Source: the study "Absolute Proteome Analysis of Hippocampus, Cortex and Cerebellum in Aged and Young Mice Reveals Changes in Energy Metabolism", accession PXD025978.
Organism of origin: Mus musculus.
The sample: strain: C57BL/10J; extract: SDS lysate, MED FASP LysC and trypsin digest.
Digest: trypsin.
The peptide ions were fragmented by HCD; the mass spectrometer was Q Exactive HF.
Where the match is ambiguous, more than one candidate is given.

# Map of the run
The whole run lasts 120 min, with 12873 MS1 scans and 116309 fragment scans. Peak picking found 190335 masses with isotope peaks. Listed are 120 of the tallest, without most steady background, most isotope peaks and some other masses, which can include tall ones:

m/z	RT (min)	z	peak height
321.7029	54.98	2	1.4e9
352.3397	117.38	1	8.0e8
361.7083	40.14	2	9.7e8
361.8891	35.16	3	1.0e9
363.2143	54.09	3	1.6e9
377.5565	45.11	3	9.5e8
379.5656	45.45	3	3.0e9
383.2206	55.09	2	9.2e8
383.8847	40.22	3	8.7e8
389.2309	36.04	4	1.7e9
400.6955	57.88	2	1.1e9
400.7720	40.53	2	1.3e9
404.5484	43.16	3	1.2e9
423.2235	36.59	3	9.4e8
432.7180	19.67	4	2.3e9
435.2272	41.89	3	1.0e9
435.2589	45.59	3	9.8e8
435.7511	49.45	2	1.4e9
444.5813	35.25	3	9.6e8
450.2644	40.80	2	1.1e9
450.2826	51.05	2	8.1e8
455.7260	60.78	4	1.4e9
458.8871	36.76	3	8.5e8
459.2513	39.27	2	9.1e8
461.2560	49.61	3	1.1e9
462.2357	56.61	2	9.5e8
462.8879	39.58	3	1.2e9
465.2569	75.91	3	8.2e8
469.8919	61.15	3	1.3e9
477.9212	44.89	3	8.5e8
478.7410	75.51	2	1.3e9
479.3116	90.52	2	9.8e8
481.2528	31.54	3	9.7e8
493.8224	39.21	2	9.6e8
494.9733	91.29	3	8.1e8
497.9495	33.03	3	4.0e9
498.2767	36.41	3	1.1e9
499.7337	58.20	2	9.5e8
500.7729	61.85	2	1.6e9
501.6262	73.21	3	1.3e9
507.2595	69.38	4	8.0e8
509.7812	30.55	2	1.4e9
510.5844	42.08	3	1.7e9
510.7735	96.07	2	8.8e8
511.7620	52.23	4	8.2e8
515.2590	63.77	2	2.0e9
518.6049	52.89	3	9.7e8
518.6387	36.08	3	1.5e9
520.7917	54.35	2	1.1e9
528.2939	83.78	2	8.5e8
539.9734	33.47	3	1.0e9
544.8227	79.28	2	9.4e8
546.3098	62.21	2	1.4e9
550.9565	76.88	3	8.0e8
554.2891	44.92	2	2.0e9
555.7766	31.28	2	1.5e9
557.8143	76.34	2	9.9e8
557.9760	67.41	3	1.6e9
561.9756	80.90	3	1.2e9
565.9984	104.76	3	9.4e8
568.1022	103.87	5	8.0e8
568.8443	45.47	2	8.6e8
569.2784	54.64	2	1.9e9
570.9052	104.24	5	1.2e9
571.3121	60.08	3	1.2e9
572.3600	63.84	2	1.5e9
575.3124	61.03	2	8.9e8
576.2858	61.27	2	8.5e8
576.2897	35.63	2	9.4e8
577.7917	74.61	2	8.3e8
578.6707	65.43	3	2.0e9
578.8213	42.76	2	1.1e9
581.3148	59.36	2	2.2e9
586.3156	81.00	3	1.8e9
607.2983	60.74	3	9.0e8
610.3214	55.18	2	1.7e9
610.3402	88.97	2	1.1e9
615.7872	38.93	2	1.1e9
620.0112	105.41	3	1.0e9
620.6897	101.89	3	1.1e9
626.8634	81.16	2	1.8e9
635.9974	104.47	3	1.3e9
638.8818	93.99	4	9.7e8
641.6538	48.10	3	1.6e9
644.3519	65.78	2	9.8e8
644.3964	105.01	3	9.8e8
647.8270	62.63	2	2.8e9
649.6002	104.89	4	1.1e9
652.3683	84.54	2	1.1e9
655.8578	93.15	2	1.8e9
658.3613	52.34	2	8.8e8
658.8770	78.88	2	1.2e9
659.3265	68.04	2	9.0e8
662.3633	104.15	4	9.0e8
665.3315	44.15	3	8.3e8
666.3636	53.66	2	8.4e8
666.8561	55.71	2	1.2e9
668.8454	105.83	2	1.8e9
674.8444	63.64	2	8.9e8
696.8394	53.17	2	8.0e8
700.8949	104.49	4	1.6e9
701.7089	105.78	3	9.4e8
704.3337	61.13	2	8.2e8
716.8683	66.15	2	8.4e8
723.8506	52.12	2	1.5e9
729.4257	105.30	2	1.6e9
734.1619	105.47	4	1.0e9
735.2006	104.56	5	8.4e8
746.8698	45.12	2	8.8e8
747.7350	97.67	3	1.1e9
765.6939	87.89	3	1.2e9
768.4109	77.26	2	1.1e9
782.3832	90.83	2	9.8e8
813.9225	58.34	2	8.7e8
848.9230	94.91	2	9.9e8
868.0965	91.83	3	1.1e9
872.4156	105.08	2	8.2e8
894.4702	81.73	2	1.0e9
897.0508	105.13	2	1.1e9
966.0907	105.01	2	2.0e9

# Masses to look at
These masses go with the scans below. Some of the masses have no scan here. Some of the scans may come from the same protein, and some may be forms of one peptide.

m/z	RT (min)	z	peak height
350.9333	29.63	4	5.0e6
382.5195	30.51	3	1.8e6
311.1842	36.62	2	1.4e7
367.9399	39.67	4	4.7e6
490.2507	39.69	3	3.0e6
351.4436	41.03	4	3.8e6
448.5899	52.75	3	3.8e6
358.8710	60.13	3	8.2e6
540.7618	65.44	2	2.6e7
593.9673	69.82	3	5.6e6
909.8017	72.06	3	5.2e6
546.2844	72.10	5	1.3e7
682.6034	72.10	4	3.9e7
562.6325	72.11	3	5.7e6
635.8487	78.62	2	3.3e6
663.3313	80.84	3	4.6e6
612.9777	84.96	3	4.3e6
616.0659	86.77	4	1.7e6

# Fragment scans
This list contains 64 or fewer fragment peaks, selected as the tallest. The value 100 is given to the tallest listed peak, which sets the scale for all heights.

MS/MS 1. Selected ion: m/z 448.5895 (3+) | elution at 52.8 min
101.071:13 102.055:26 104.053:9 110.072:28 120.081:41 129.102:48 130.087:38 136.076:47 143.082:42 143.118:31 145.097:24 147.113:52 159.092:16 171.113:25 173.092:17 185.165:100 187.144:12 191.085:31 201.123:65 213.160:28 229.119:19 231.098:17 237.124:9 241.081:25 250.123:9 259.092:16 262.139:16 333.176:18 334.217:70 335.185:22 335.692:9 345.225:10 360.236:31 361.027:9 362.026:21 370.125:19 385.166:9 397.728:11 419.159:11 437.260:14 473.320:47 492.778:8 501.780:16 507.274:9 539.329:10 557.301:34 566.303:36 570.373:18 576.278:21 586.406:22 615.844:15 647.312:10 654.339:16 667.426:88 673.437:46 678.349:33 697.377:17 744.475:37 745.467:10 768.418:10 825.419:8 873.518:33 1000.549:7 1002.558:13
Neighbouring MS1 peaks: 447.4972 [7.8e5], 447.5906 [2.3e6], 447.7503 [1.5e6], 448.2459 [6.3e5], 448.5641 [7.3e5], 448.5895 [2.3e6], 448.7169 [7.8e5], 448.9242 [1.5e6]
Best hit: LVEEEASILGRK
Assignment confidence: very high, 99%
Other candidates: none found
Labelled peaks: Imm-E (102.055); y1-H2O (129.102); y1-NH3 (130.087); y1 (147.113); a2 (185.165); b2 (213.160); y3 (360.236); y8 2+ (437.260); y4 (473.320); y9-H2O 2+ (492.778); y9 2+ (501.780); y10-H2O 2+ (557.301); y10 2+ (566.303); y5 (586.406); y11 2+ (615.844); y6 (673.437); y7 (744.475); y8 (873.518); y9 (1002.558)

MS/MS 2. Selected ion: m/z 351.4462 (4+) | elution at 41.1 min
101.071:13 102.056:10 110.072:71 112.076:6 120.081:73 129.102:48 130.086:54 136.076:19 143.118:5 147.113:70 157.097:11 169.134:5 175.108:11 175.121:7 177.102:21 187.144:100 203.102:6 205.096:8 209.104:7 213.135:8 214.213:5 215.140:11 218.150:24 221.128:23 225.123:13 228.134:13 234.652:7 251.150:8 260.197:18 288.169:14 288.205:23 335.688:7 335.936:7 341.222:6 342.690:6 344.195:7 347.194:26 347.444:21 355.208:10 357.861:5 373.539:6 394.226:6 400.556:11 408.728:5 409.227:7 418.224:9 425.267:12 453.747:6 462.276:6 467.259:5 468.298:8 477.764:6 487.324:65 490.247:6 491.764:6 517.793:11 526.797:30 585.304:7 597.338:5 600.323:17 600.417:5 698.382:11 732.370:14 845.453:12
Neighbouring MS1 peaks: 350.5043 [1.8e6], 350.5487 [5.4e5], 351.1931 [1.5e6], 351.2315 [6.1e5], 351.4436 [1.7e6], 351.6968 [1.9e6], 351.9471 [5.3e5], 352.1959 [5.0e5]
Best hit: TTFERGLELHAK as its M+1 isotope
Assignment confidence: high, 90%
Other candidates: none found
Labelled peaks: Imm-E (102.056); Imm-H (110.072); Imm-F (120.081); y1-H2O (129.102); y1-NH3 (130.086); y1 (147.113); a2 (175.108); b2 (203.102); int(HA) (209.104); y2 (218.150); y4 2+ (234.652); int(LH) (251.150); y3 (355.208); y10 3+ (400.556); y8 2+ (462.276); y4 (468.298); y9-H2O 2+ (517.793); y9 2+ (526.797); y5 (597.338); y10 2+ (600.323)

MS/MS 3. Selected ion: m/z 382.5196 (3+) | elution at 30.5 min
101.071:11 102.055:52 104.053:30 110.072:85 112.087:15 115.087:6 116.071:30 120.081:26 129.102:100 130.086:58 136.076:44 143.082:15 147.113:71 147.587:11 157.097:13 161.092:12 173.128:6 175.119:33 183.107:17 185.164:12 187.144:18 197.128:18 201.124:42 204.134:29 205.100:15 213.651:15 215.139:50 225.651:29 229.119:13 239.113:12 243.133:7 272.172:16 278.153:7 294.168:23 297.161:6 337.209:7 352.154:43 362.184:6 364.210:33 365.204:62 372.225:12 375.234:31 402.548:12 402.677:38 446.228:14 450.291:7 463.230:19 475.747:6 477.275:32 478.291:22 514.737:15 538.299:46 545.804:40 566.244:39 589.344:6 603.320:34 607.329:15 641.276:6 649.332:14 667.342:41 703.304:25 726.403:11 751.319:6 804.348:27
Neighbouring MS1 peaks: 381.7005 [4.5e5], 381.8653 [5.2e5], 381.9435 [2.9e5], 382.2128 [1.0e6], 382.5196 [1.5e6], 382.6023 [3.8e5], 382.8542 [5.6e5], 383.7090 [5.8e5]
Best hit: VEITHCGQMK
Assignment confidence: very high, 99%
Other candidates: none found
Labelled peaks: Imm-Q (101.071); Imm-E (102.055); Imm-M (104.053); Imm-H (110.072); y1-H2O (129.102); y1-NH3 (130.086); y1 (147.113); a2 (201.124); b2 (229.119); y2 (278.153); y6 2+ (352.154); y7 2+ (402.677); y4 (463.230); y9-H2O 2+ (514.737); y5 (566.244); y6 (703.304); y7 (804.348)
Probably co-isolated: RHALEYSLR, charge 3, m/z 382.21; its peaks: y1 (175.119); b2 (294.168); b3 (365.204); y3 (375.234); b4 (478.291); y4 (538.299); b5 (607.329); y5 (667.342)

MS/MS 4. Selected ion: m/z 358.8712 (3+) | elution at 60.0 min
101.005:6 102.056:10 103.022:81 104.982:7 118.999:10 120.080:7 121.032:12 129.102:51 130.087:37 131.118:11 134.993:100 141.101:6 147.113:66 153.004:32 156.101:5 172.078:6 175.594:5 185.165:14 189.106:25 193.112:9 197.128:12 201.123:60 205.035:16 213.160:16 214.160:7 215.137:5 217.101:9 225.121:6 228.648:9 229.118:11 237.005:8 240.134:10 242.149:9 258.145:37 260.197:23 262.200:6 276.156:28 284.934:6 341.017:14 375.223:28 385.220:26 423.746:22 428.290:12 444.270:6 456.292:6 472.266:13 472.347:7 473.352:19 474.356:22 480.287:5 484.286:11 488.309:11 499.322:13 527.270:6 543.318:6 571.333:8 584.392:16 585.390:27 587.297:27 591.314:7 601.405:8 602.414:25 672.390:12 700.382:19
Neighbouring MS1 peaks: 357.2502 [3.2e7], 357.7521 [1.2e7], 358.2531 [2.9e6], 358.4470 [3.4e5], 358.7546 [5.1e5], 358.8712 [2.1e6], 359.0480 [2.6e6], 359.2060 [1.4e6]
Best hit: DIRVCLVEK
Assignment confidence: very high, 99%
Other candidates: none found
Labelled peaks: Imm-E (102.056); y1-H2O (129.102); y1-NH3 (130.087); y1 (147.113); b3 2+ (193.112); a2 (201.123); b2 (229.118); y2-H2O (258.145); y2 (276.156); y3 (375.223); b3 (385.220); y7 2+ (423.746); a4 (456.292); int(IRVC) (472.266); y8 2+ (480.287); b4 (484.286); y4 (488.309); b5 (587.297); y5 (591.314); a6 (672.390); b6 (700.382)

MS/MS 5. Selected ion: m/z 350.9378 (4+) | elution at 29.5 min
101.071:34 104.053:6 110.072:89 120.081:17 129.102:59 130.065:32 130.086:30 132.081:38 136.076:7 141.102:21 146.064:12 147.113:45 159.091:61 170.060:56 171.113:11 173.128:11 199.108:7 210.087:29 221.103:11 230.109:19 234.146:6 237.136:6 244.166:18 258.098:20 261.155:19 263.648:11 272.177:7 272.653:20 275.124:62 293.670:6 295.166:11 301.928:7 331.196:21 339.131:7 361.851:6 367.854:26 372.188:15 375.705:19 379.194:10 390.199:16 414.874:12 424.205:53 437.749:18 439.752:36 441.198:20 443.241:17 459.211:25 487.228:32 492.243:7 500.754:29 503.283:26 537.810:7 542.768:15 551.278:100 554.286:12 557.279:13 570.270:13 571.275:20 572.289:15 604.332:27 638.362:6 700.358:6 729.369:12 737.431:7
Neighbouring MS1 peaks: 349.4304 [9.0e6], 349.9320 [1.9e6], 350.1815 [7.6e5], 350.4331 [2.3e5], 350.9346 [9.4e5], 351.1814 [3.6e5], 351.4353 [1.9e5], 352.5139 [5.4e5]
Best hit: HHPSIQPTLEGGK
Assignment confidence: very high, 99%
Other candidates: none found
Labelled peaks: Imm-Q (101.071); Imm-H (110.072); y1-H2O (129.102); y1-NH3 (130.086); y1 (147.113); b4-H2O 2+ (221.103); b4 2+ (230.109); y3 (261.155); b2 (275.124); y4-H2O (372.188); y4 (390.199); b4-H2O (441.198); b4 (459.211); y5 (503.283); b5-H2O (554.286); b5 (572.289); y6 (604.332); b6 (700.358)

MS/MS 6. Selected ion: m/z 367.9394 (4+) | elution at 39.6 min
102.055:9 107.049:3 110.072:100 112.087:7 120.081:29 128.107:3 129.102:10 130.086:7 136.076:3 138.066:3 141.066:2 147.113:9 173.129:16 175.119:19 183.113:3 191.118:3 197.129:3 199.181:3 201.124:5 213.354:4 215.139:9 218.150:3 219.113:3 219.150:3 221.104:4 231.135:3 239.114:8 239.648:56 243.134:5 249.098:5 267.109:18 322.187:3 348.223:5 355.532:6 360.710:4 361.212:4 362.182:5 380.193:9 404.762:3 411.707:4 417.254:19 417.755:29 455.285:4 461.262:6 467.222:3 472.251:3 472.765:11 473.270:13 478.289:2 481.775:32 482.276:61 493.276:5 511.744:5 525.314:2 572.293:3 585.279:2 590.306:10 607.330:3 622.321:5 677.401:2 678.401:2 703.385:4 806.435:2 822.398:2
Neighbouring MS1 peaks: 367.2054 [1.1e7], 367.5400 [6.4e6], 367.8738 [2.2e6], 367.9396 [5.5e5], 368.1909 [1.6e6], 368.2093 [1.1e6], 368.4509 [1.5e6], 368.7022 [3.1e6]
Best hit: VTVFAEGCHGHLAK
Assignment confidence: very high, 99%
Other candidates: none found
Labelled peaks: Imm-E (102.055); Imm-H (110.072); Imm-F (120.081); y1-H2O (129.102); y1-NH3 (130.086); y1 (147.113); a2 (173.129); b2-H2O (183.113); b2 (201.124); y2 (218.150); int(HLA) (322.187); y8 2+ (411.707); y9-H2O 2+ (467.222); y10 2+ (511.744); y5 (525.314); y11 2+ (585.279); y8 (822.398)

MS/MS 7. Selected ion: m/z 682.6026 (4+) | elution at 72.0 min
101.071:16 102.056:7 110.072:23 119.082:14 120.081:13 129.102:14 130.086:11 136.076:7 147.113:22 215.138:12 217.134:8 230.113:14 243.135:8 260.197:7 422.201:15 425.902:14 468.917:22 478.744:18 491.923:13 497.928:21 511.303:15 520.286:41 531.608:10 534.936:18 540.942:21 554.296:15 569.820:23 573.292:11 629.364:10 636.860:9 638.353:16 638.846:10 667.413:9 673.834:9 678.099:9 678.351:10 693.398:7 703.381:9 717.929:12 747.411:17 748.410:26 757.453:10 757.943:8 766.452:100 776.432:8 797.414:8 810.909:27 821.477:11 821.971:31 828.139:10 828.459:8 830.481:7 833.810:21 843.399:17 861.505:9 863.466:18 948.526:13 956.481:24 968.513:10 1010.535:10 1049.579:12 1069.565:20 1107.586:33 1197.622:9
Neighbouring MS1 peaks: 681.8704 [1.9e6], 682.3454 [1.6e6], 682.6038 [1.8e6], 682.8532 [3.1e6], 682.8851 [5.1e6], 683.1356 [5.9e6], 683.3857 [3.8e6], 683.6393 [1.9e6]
Best hit: EGRIRGAALDVHESEPFSFSQGPLK
Assignment confidence: very high, 99%
Other candidates: none found
Labelled peaks: Imm-Q (101.071); a1 (102.056); Imm-H (110.072); Imm-F (120.081); y1-H2O (129.102); y1-NH3 (130.086); y1 (147.113); y2 (260.197); b12 3+ (425.902); b13 3+ (468.917); b14 3+ (497.928); b10 2+ (520.286); b15 3+ (540.942); y10 2+ (554.296); b11 2+ (569.820); b16 3+ (573.292); y6 (629.364); b12 2+ (638.353); prec-H2O 4+ (678.099); prec-NH3 4+ (678.351); y7 (776.432); b15 2+ (810.909); y8 (863.466); y9 (1010.535); y10 (1107.586)

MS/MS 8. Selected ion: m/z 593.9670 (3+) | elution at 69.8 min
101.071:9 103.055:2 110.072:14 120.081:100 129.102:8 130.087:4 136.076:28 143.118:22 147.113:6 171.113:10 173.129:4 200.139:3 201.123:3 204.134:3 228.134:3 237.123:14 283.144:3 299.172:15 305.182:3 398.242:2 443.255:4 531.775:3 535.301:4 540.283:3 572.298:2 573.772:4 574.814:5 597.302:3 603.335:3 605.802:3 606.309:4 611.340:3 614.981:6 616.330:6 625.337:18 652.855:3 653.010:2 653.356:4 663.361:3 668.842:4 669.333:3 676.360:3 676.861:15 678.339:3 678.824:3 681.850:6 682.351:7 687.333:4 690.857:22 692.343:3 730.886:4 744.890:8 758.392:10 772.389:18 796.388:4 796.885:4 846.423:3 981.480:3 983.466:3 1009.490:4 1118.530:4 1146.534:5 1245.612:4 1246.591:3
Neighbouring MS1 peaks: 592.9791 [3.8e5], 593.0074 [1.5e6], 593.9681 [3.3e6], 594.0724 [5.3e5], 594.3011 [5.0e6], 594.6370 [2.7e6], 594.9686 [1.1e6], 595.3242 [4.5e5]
Best hit: AVQVHQDTLRTMYFA
Assignment confidence: very high, 99%
Other candidates: none found
Labelled peaks: Imm-Q (101.071); Imm-H (110.072); Imm-F (120.081); Imm-Y (136.076); a2 (143.118); b2 (171.113); int(VQ-CO) (200.139); int(VQ) (228.134); y2 (237.123); b3 (299.172); b4 (398.242); b5 (535.301); b10 2+ (574.814); b11-H2O 2+ (616.330); b11 2+ (625.337); b6 (663.361); b12-H2O 2+ (681.850); b12-NH3 2+ (682.351); b12 2+ (690.857); b13 2+ (772.389); y13-H2O 2+ (796.388); y13-NH3 2+ (796.885); y14-NH3 2+ (846.423); y10 (1245.612)

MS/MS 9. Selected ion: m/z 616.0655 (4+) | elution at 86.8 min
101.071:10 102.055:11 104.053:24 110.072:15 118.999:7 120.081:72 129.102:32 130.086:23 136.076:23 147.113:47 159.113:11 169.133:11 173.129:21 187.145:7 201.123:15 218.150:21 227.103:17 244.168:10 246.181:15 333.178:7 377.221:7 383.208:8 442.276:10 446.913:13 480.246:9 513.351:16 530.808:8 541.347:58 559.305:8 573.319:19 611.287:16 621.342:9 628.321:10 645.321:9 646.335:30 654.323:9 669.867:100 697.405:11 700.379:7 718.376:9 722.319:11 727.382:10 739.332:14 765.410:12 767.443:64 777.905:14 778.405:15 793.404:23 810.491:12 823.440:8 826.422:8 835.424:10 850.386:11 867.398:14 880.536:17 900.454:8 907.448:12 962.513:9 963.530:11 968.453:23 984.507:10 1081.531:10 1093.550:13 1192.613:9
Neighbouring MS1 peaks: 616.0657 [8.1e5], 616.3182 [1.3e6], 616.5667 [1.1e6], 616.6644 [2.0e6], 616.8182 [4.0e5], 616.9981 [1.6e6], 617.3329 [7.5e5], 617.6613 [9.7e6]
Best hit: LMRSASFNTDPYVREFGIMVK
Assignment confidence: very high, 99%
Other candidates: none found
Labelled peaks: Imm-E (102.055); Imm-M (104.053); Imm-F (120.081); y1-H2O (129.102); y1-NH3 (130.086); Imm-Y (136.076); y1 (147.113); b3 2+ (201.123); y2 (246.181); y3 (377.221); y11 3+ (446.913); y9-H2O 2+ (530.808); b5 (559.305); y10 2+ (621.342); b6-H2O (628.321); b6 (646.335); y11 2+ (669.867); y12-H2O 2+ (718.376); y12 2+ (727.382); a7 (765.410); y13 2+ (777.905); y13 2+ isotope (778.405); b7 (793.404); y7 (823.440); y14-NH3 2+ (826.422); b8 (907.448); y8-NH3 (962.513)

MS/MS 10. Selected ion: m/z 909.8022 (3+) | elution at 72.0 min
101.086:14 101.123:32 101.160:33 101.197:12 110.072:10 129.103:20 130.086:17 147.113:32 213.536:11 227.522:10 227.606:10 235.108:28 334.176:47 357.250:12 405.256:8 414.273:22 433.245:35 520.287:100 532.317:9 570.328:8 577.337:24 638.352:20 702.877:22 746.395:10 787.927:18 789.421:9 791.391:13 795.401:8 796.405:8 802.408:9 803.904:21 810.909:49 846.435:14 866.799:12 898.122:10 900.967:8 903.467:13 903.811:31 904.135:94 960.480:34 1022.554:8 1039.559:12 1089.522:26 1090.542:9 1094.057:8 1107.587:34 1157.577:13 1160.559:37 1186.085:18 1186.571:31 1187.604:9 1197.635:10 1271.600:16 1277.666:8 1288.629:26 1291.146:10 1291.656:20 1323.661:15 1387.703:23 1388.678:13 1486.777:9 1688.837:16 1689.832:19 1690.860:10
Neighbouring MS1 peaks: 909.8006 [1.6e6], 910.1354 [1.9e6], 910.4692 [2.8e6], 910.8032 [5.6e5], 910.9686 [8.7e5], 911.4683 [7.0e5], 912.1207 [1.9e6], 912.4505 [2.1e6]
Same neutral mass as scan 7, at another charge and at about the same time. Recurring here: scan 7's b10 2+, b12 2+, b15 2+, y1 and y10.
Best hit: EGRIRGAALDVHESEPFSFSQGPLK
Assignment confidence: high, 90%
Other candidates: none found
Labelled peaks: Imm-H (110.072); y1-H2O (129.103); y1-NH3 (130.086); y1 (147.113); int(FS) (235.108); y3 (357.250); y4 (414.273); b10 2+ (520.287); b12 2+ (638.352); b13 2+ (702.877); b14 2+ (746.395); b15 2+ (810.909); y8-NH3 (846.435); prec-NH3 3+ (904.135); b10 (1039.559); y10 (1107.587); b21 2+ (1157.577); b22 2+ (1186.085); b24 2+ (1291.146); b24 2+ isotope (1291.656); y12 (1323.661); b13-NH3 (1387.703); y15 (1688.837); y15 isotope (1689.832)

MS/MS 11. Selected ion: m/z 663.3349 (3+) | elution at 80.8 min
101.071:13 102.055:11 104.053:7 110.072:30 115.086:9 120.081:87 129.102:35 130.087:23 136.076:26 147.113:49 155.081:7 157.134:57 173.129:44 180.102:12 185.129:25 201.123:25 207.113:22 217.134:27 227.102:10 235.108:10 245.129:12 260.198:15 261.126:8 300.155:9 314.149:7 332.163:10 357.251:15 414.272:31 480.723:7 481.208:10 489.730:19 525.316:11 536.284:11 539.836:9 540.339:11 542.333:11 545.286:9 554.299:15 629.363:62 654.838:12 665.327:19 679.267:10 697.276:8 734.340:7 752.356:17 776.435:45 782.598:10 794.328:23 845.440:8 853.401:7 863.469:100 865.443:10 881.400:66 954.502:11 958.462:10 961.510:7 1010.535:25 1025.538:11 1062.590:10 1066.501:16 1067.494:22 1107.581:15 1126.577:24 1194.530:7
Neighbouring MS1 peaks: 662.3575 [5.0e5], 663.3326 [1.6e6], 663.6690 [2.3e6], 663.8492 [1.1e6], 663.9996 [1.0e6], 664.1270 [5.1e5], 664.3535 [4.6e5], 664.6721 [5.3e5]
Relative to scan 7, this peptide measures about 739.40 Da lighter. Recurring here: that scan's y1, y2, y6, y7, y8, y9, y10 and y10 2+.
Best hit: ALDVHESEPFSFSQGPLK
Assignment confidence: very high, 99%
Other candidates: none found
Labelled peaks: Imm-Q (101.071); Imm-E (102.055); Imm-H (110.072); Imm-F (120.081); y1-H2O (129.102); y1-NH3 (130.087); y1 (147.113); int(GP) (155.081); a2 (157.134); b2 (185.129); int(FS-CO) (207.113); int(PF-CO) (217.134); int(EP) (227.102); int(FS) (235.108); int(PF) (245.129); y2 (260.198); b3 (300.155); int(PFS-H2O) (314.149); int(PFS) (332.163); y3 (357.251); y4 (414.272); b9-H2O 2+ (480.723); int(DVHE) (481.208); b9 2+ (489.730); b5 (536.284); y5 (542.333); y10-H2O 2+ (545.286); y10 2+ (554.299); y6 (629.363); b6 (665.327); b7-H2O (734.340); b7 (752.356); y7 (776.435); a8 (853.401); y8 (863.469); b8 (881.400); y9 (1010.535); y10 (1107.581); b11-H2O (1194.530)

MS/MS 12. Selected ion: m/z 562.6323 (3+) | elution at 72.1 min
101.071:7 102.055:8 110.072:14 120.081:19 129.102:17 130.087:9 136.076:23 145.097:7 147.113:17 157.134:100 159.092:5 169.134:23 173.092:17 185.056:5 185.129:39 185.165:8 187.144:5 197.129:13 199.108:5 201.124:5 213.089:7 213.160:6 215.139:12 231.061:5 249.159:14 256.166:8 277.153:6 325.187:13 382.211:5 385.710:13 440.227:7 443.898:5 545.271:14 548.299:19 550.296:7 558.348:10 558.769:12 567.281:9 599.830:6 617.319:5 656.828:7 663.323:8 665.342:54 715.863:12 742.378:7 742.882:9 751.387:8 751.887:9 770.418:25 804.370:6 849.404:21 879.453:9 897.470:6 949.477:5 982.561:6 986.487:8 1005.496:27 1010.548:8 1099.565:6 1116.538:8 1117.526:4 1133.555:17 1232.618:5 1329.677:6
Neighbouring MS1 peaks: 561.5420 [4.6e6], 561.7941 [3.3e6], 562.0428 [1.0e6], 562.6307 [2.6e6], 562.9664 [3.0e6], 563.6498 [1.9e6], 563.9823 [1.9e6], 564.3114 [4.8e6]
Best hit: AIATPVQGVWDMRNK
Assignment confidence: very high, 99%
Other candidates: none found
Labelled peaks: Imm-Q (101.071); y1-H2O (129.102); y1-NH3 (130.087); int(AT-CO) (145.097); y1 (147.113); a2 (157.134); Imm-W (159.092); int(PV-CO) (169.134); int(AT) (173.092); b2 (185.129); int(PV) (197.129); int(TP) (199.108); b3 (256.166); int(PVQ) (325.187); int(PVQG) (382.211); y4 (548.299); y9-NH3 2+ (558.769); y9 2+ (567.281); y11-NH3 2+ (656.828); y5 (663.323); y11 2+ (665.342); y12 2+ (715.863); y13-H2O 2+ (742.378); y13-H2O 2+ isotope (742.882); y13 2+ (751.387); y13 2+ isotope (751.887); y6 (849.404); y8 (1005.496); y9-NH3 (1116.538); y9 (1133.555); y10 (1232.618); y11 (1329.677)

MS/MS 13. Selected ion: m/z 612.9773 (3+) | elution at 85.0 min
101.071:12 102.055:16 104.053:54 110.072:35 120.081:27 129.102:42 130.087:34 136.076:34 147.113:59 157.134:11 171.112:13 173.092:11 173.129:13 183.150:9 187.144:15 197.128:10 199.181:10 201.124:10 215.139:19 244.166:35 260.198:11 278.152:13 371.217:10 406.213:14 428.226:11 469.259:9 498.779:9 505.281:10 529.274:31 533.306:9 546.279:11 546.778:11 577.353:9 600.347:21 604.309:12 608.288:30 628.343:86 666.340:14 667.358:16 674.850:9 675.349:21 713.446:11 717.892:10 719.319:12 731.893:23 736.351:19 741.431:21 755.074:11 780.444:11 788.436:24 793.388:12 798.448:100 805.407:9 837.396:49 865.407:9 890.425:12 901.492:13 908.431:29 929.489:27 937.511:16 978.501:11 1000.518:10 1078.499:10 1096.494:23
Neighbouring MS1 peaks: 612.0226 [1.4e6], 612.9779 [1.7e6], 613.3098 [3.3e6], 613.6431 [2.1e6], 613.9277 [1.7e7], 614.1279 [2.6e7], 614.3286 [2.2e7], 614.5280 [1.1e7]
Best hit: RVGDTVLGMATQCVQMK
Assignment confidence: very high, 99%
Other candidates: none found
Labelled peaks: Imm-Q (101.071); Imm-M (104.053); b2-NH3 2+ (120.081); y1-H2O (129.102); y1-NH3 (130.087); y1 (147.113); int(LG) (171.112); int(AT) (173.092); int(TV-CO) (173.129); int(TV) (201.124); y2 (278.152); b7 2+ (371.217); y3 (406.213); b4 (428.226); y4 (505.281); b5 (529.274); a6 (600.347); y5 (608.288); b6 (628.343); y6-NH3 (719.319); y6 (736.351); b7 (741.431); b8-H2O (780.444); b8 (798.448); y7 (837.396); y8-H2O (890.425); a9 (901.492); y8 (908.431); b9 (929.489); b10 (1000.518); y10 (1096.494)

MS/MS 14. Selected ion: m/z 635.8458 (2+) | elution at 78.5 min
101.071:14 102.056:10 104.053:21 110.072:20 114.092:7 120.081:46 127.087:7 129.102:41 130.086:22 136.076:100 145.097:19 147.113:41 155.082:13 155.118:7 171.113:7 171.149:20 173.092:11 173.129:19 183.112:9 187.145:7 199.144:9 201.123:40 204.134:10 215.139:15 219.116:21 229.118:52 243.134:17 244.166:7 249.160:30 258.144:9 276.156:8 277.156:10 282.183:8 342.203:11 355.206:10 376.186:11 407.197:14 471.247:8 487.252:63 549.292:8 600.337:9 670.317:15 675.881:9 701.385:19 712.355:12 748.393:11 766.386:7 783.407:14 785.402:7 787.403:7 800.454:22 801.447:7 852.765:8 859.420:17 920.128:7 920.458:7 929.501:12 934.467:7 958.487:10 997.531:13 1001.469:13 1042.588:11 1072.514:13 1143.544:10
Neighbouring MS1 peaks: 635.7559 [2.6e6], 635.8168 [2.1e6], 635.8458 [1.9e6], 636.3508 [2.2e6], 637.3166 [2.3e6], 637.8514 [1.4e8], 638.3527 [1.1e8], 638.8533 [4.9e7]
Best hit: VELEVTLPGEGK
Assignment confidence: high, 90%
Other candidates: none found
Labelled peaks: Imm-E (102.056); y1-H2O (129.102); y1-NH3 (130.086); y1 (147.113); a2 (201.123); y2 (204.134); b2 (229.118); b3 (342.203); b4 (471.247); y5 (487.252); y6 (600.337); y7 (701.385); y8 (800.454); y9 (929.501); y10 (1042.588)
Probably co-isolated: VVTVFSVADGYSENNVFYGHHAK, charge 4, m/z 635.81; its peaks: b2 (199.144); y5 (549.292); y6 (712.355); y7 (859.420); y8 (958.487)

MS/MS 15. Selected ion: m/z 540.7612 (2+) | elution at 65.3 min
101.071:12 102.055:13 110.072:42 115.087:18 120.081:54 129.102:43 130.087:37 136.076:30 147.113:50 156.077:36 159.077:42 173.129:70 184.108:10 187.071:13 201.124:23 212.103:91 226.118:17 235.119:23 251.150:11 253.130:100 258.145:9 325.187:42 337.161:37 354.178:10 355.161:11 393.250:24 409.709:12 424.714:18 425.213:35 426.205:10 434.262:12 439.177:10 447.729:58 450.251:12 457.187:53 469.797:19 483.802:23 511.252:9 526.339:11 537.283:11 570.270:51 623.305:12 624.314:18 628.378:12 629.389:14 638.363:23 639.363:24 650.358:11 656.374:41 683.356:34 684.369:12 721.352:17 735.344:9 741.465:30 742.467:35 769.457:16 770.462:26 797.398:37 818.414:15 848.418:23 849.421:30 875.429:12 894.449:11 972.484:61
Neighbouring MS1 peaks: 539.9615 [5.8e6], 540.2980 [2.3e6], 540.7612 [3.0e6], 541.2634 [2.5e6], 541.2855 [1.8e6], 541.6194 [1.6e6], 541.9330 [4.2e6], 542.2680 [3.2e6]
Best hit: DAPNLICTPH
Assignment confidence: very high, 99%
Other candidates: none found
Labelled peaks: Imm-H (110.072); y1 (156.077); a2 (159.077); b2 (187.071); y2-H2O (235.119); y2 (253.130); int(PNL) (325.187); y3 (354.178); y4-H2O (439.177); y8 2+ (447.729); y4 (457.187); b5 (511.252); y5 (570.270); y6 (683.356); y7 (797.398); y8 (894.449)

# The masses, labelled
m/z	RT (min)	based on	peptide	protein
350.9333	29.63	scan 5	HHPSIQPTLEGGK	Etfdh
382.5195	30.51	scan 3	VEITHCGQMK	Ago2
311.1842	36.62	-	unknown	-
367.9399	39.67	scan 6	VTVFAEGCHGHLAK	Etfdh
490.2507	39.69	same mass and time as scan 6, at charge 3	VTVFAEGCHGHLAK	Etfdh
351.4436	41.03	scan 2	TTFERGLELHAK as its M+1 isotope	Etfdh
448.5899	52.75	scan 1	LVEEEASILGRK	Mtcl1
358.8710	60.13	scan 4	DIRVCLVEK	Etfdh
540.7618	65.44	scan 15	DAPNLICTPH	Ctbp1 (or a close relative)
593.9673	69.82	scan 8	AVQVHQDTLRTMYFA	Ago2 (or a close relative)
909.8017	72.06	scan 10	EGRIRGAALDVHESEPFSFSQGPLK	Ctbp1
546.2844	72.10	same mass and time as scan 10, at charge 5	EGRIRGAALDVHESEPFSFSQGPLK	Ctbp1
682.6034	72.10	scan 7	EGRIRGAALDVHESEPFSFSQGPLK	Ctbp1
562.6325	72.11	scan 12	AIATPVQGVWDMRNK	Ago2
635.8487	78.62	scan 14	VELEVTLPGEGK	Ago2
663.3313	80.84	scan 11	ALDVHESEPFSFSQGPLK	Ctbp1
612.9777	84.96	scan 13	RVGDTVLGMATQCVQMK	Ago2
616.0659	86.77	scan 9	LMRSASFNTDPYVREFGIMVK	Ago2

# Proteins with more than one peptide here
- Scans 2, 4, 5 and 6: 4 peptides of Electron transfer flavoprotein-ubiquinone oxidoreductase, mitochondrial (Etfdh, Q921G7). These scans cover residues 96-104, 228-253 and 344-356 of its 616 residues.
- Scans 3, 8, 9, 12, 13 and 14: 6 peptides of Protein argonaute-2 (Ago2, Q8CJG0). These scans cover residues 114-125, 268-277, 383-403, 427-441, 535-551 and 846-860 of its 860 residues. 1 of the peptides could also come from a close relative.
- Scans 7, 10, 11 and 15: 3 peptides of C-terminal-binding protein 1 (Ctbp1, O88712). These scans cover residues 281-315 of its 441 residues. 1 of the peptides could also come from a close relative.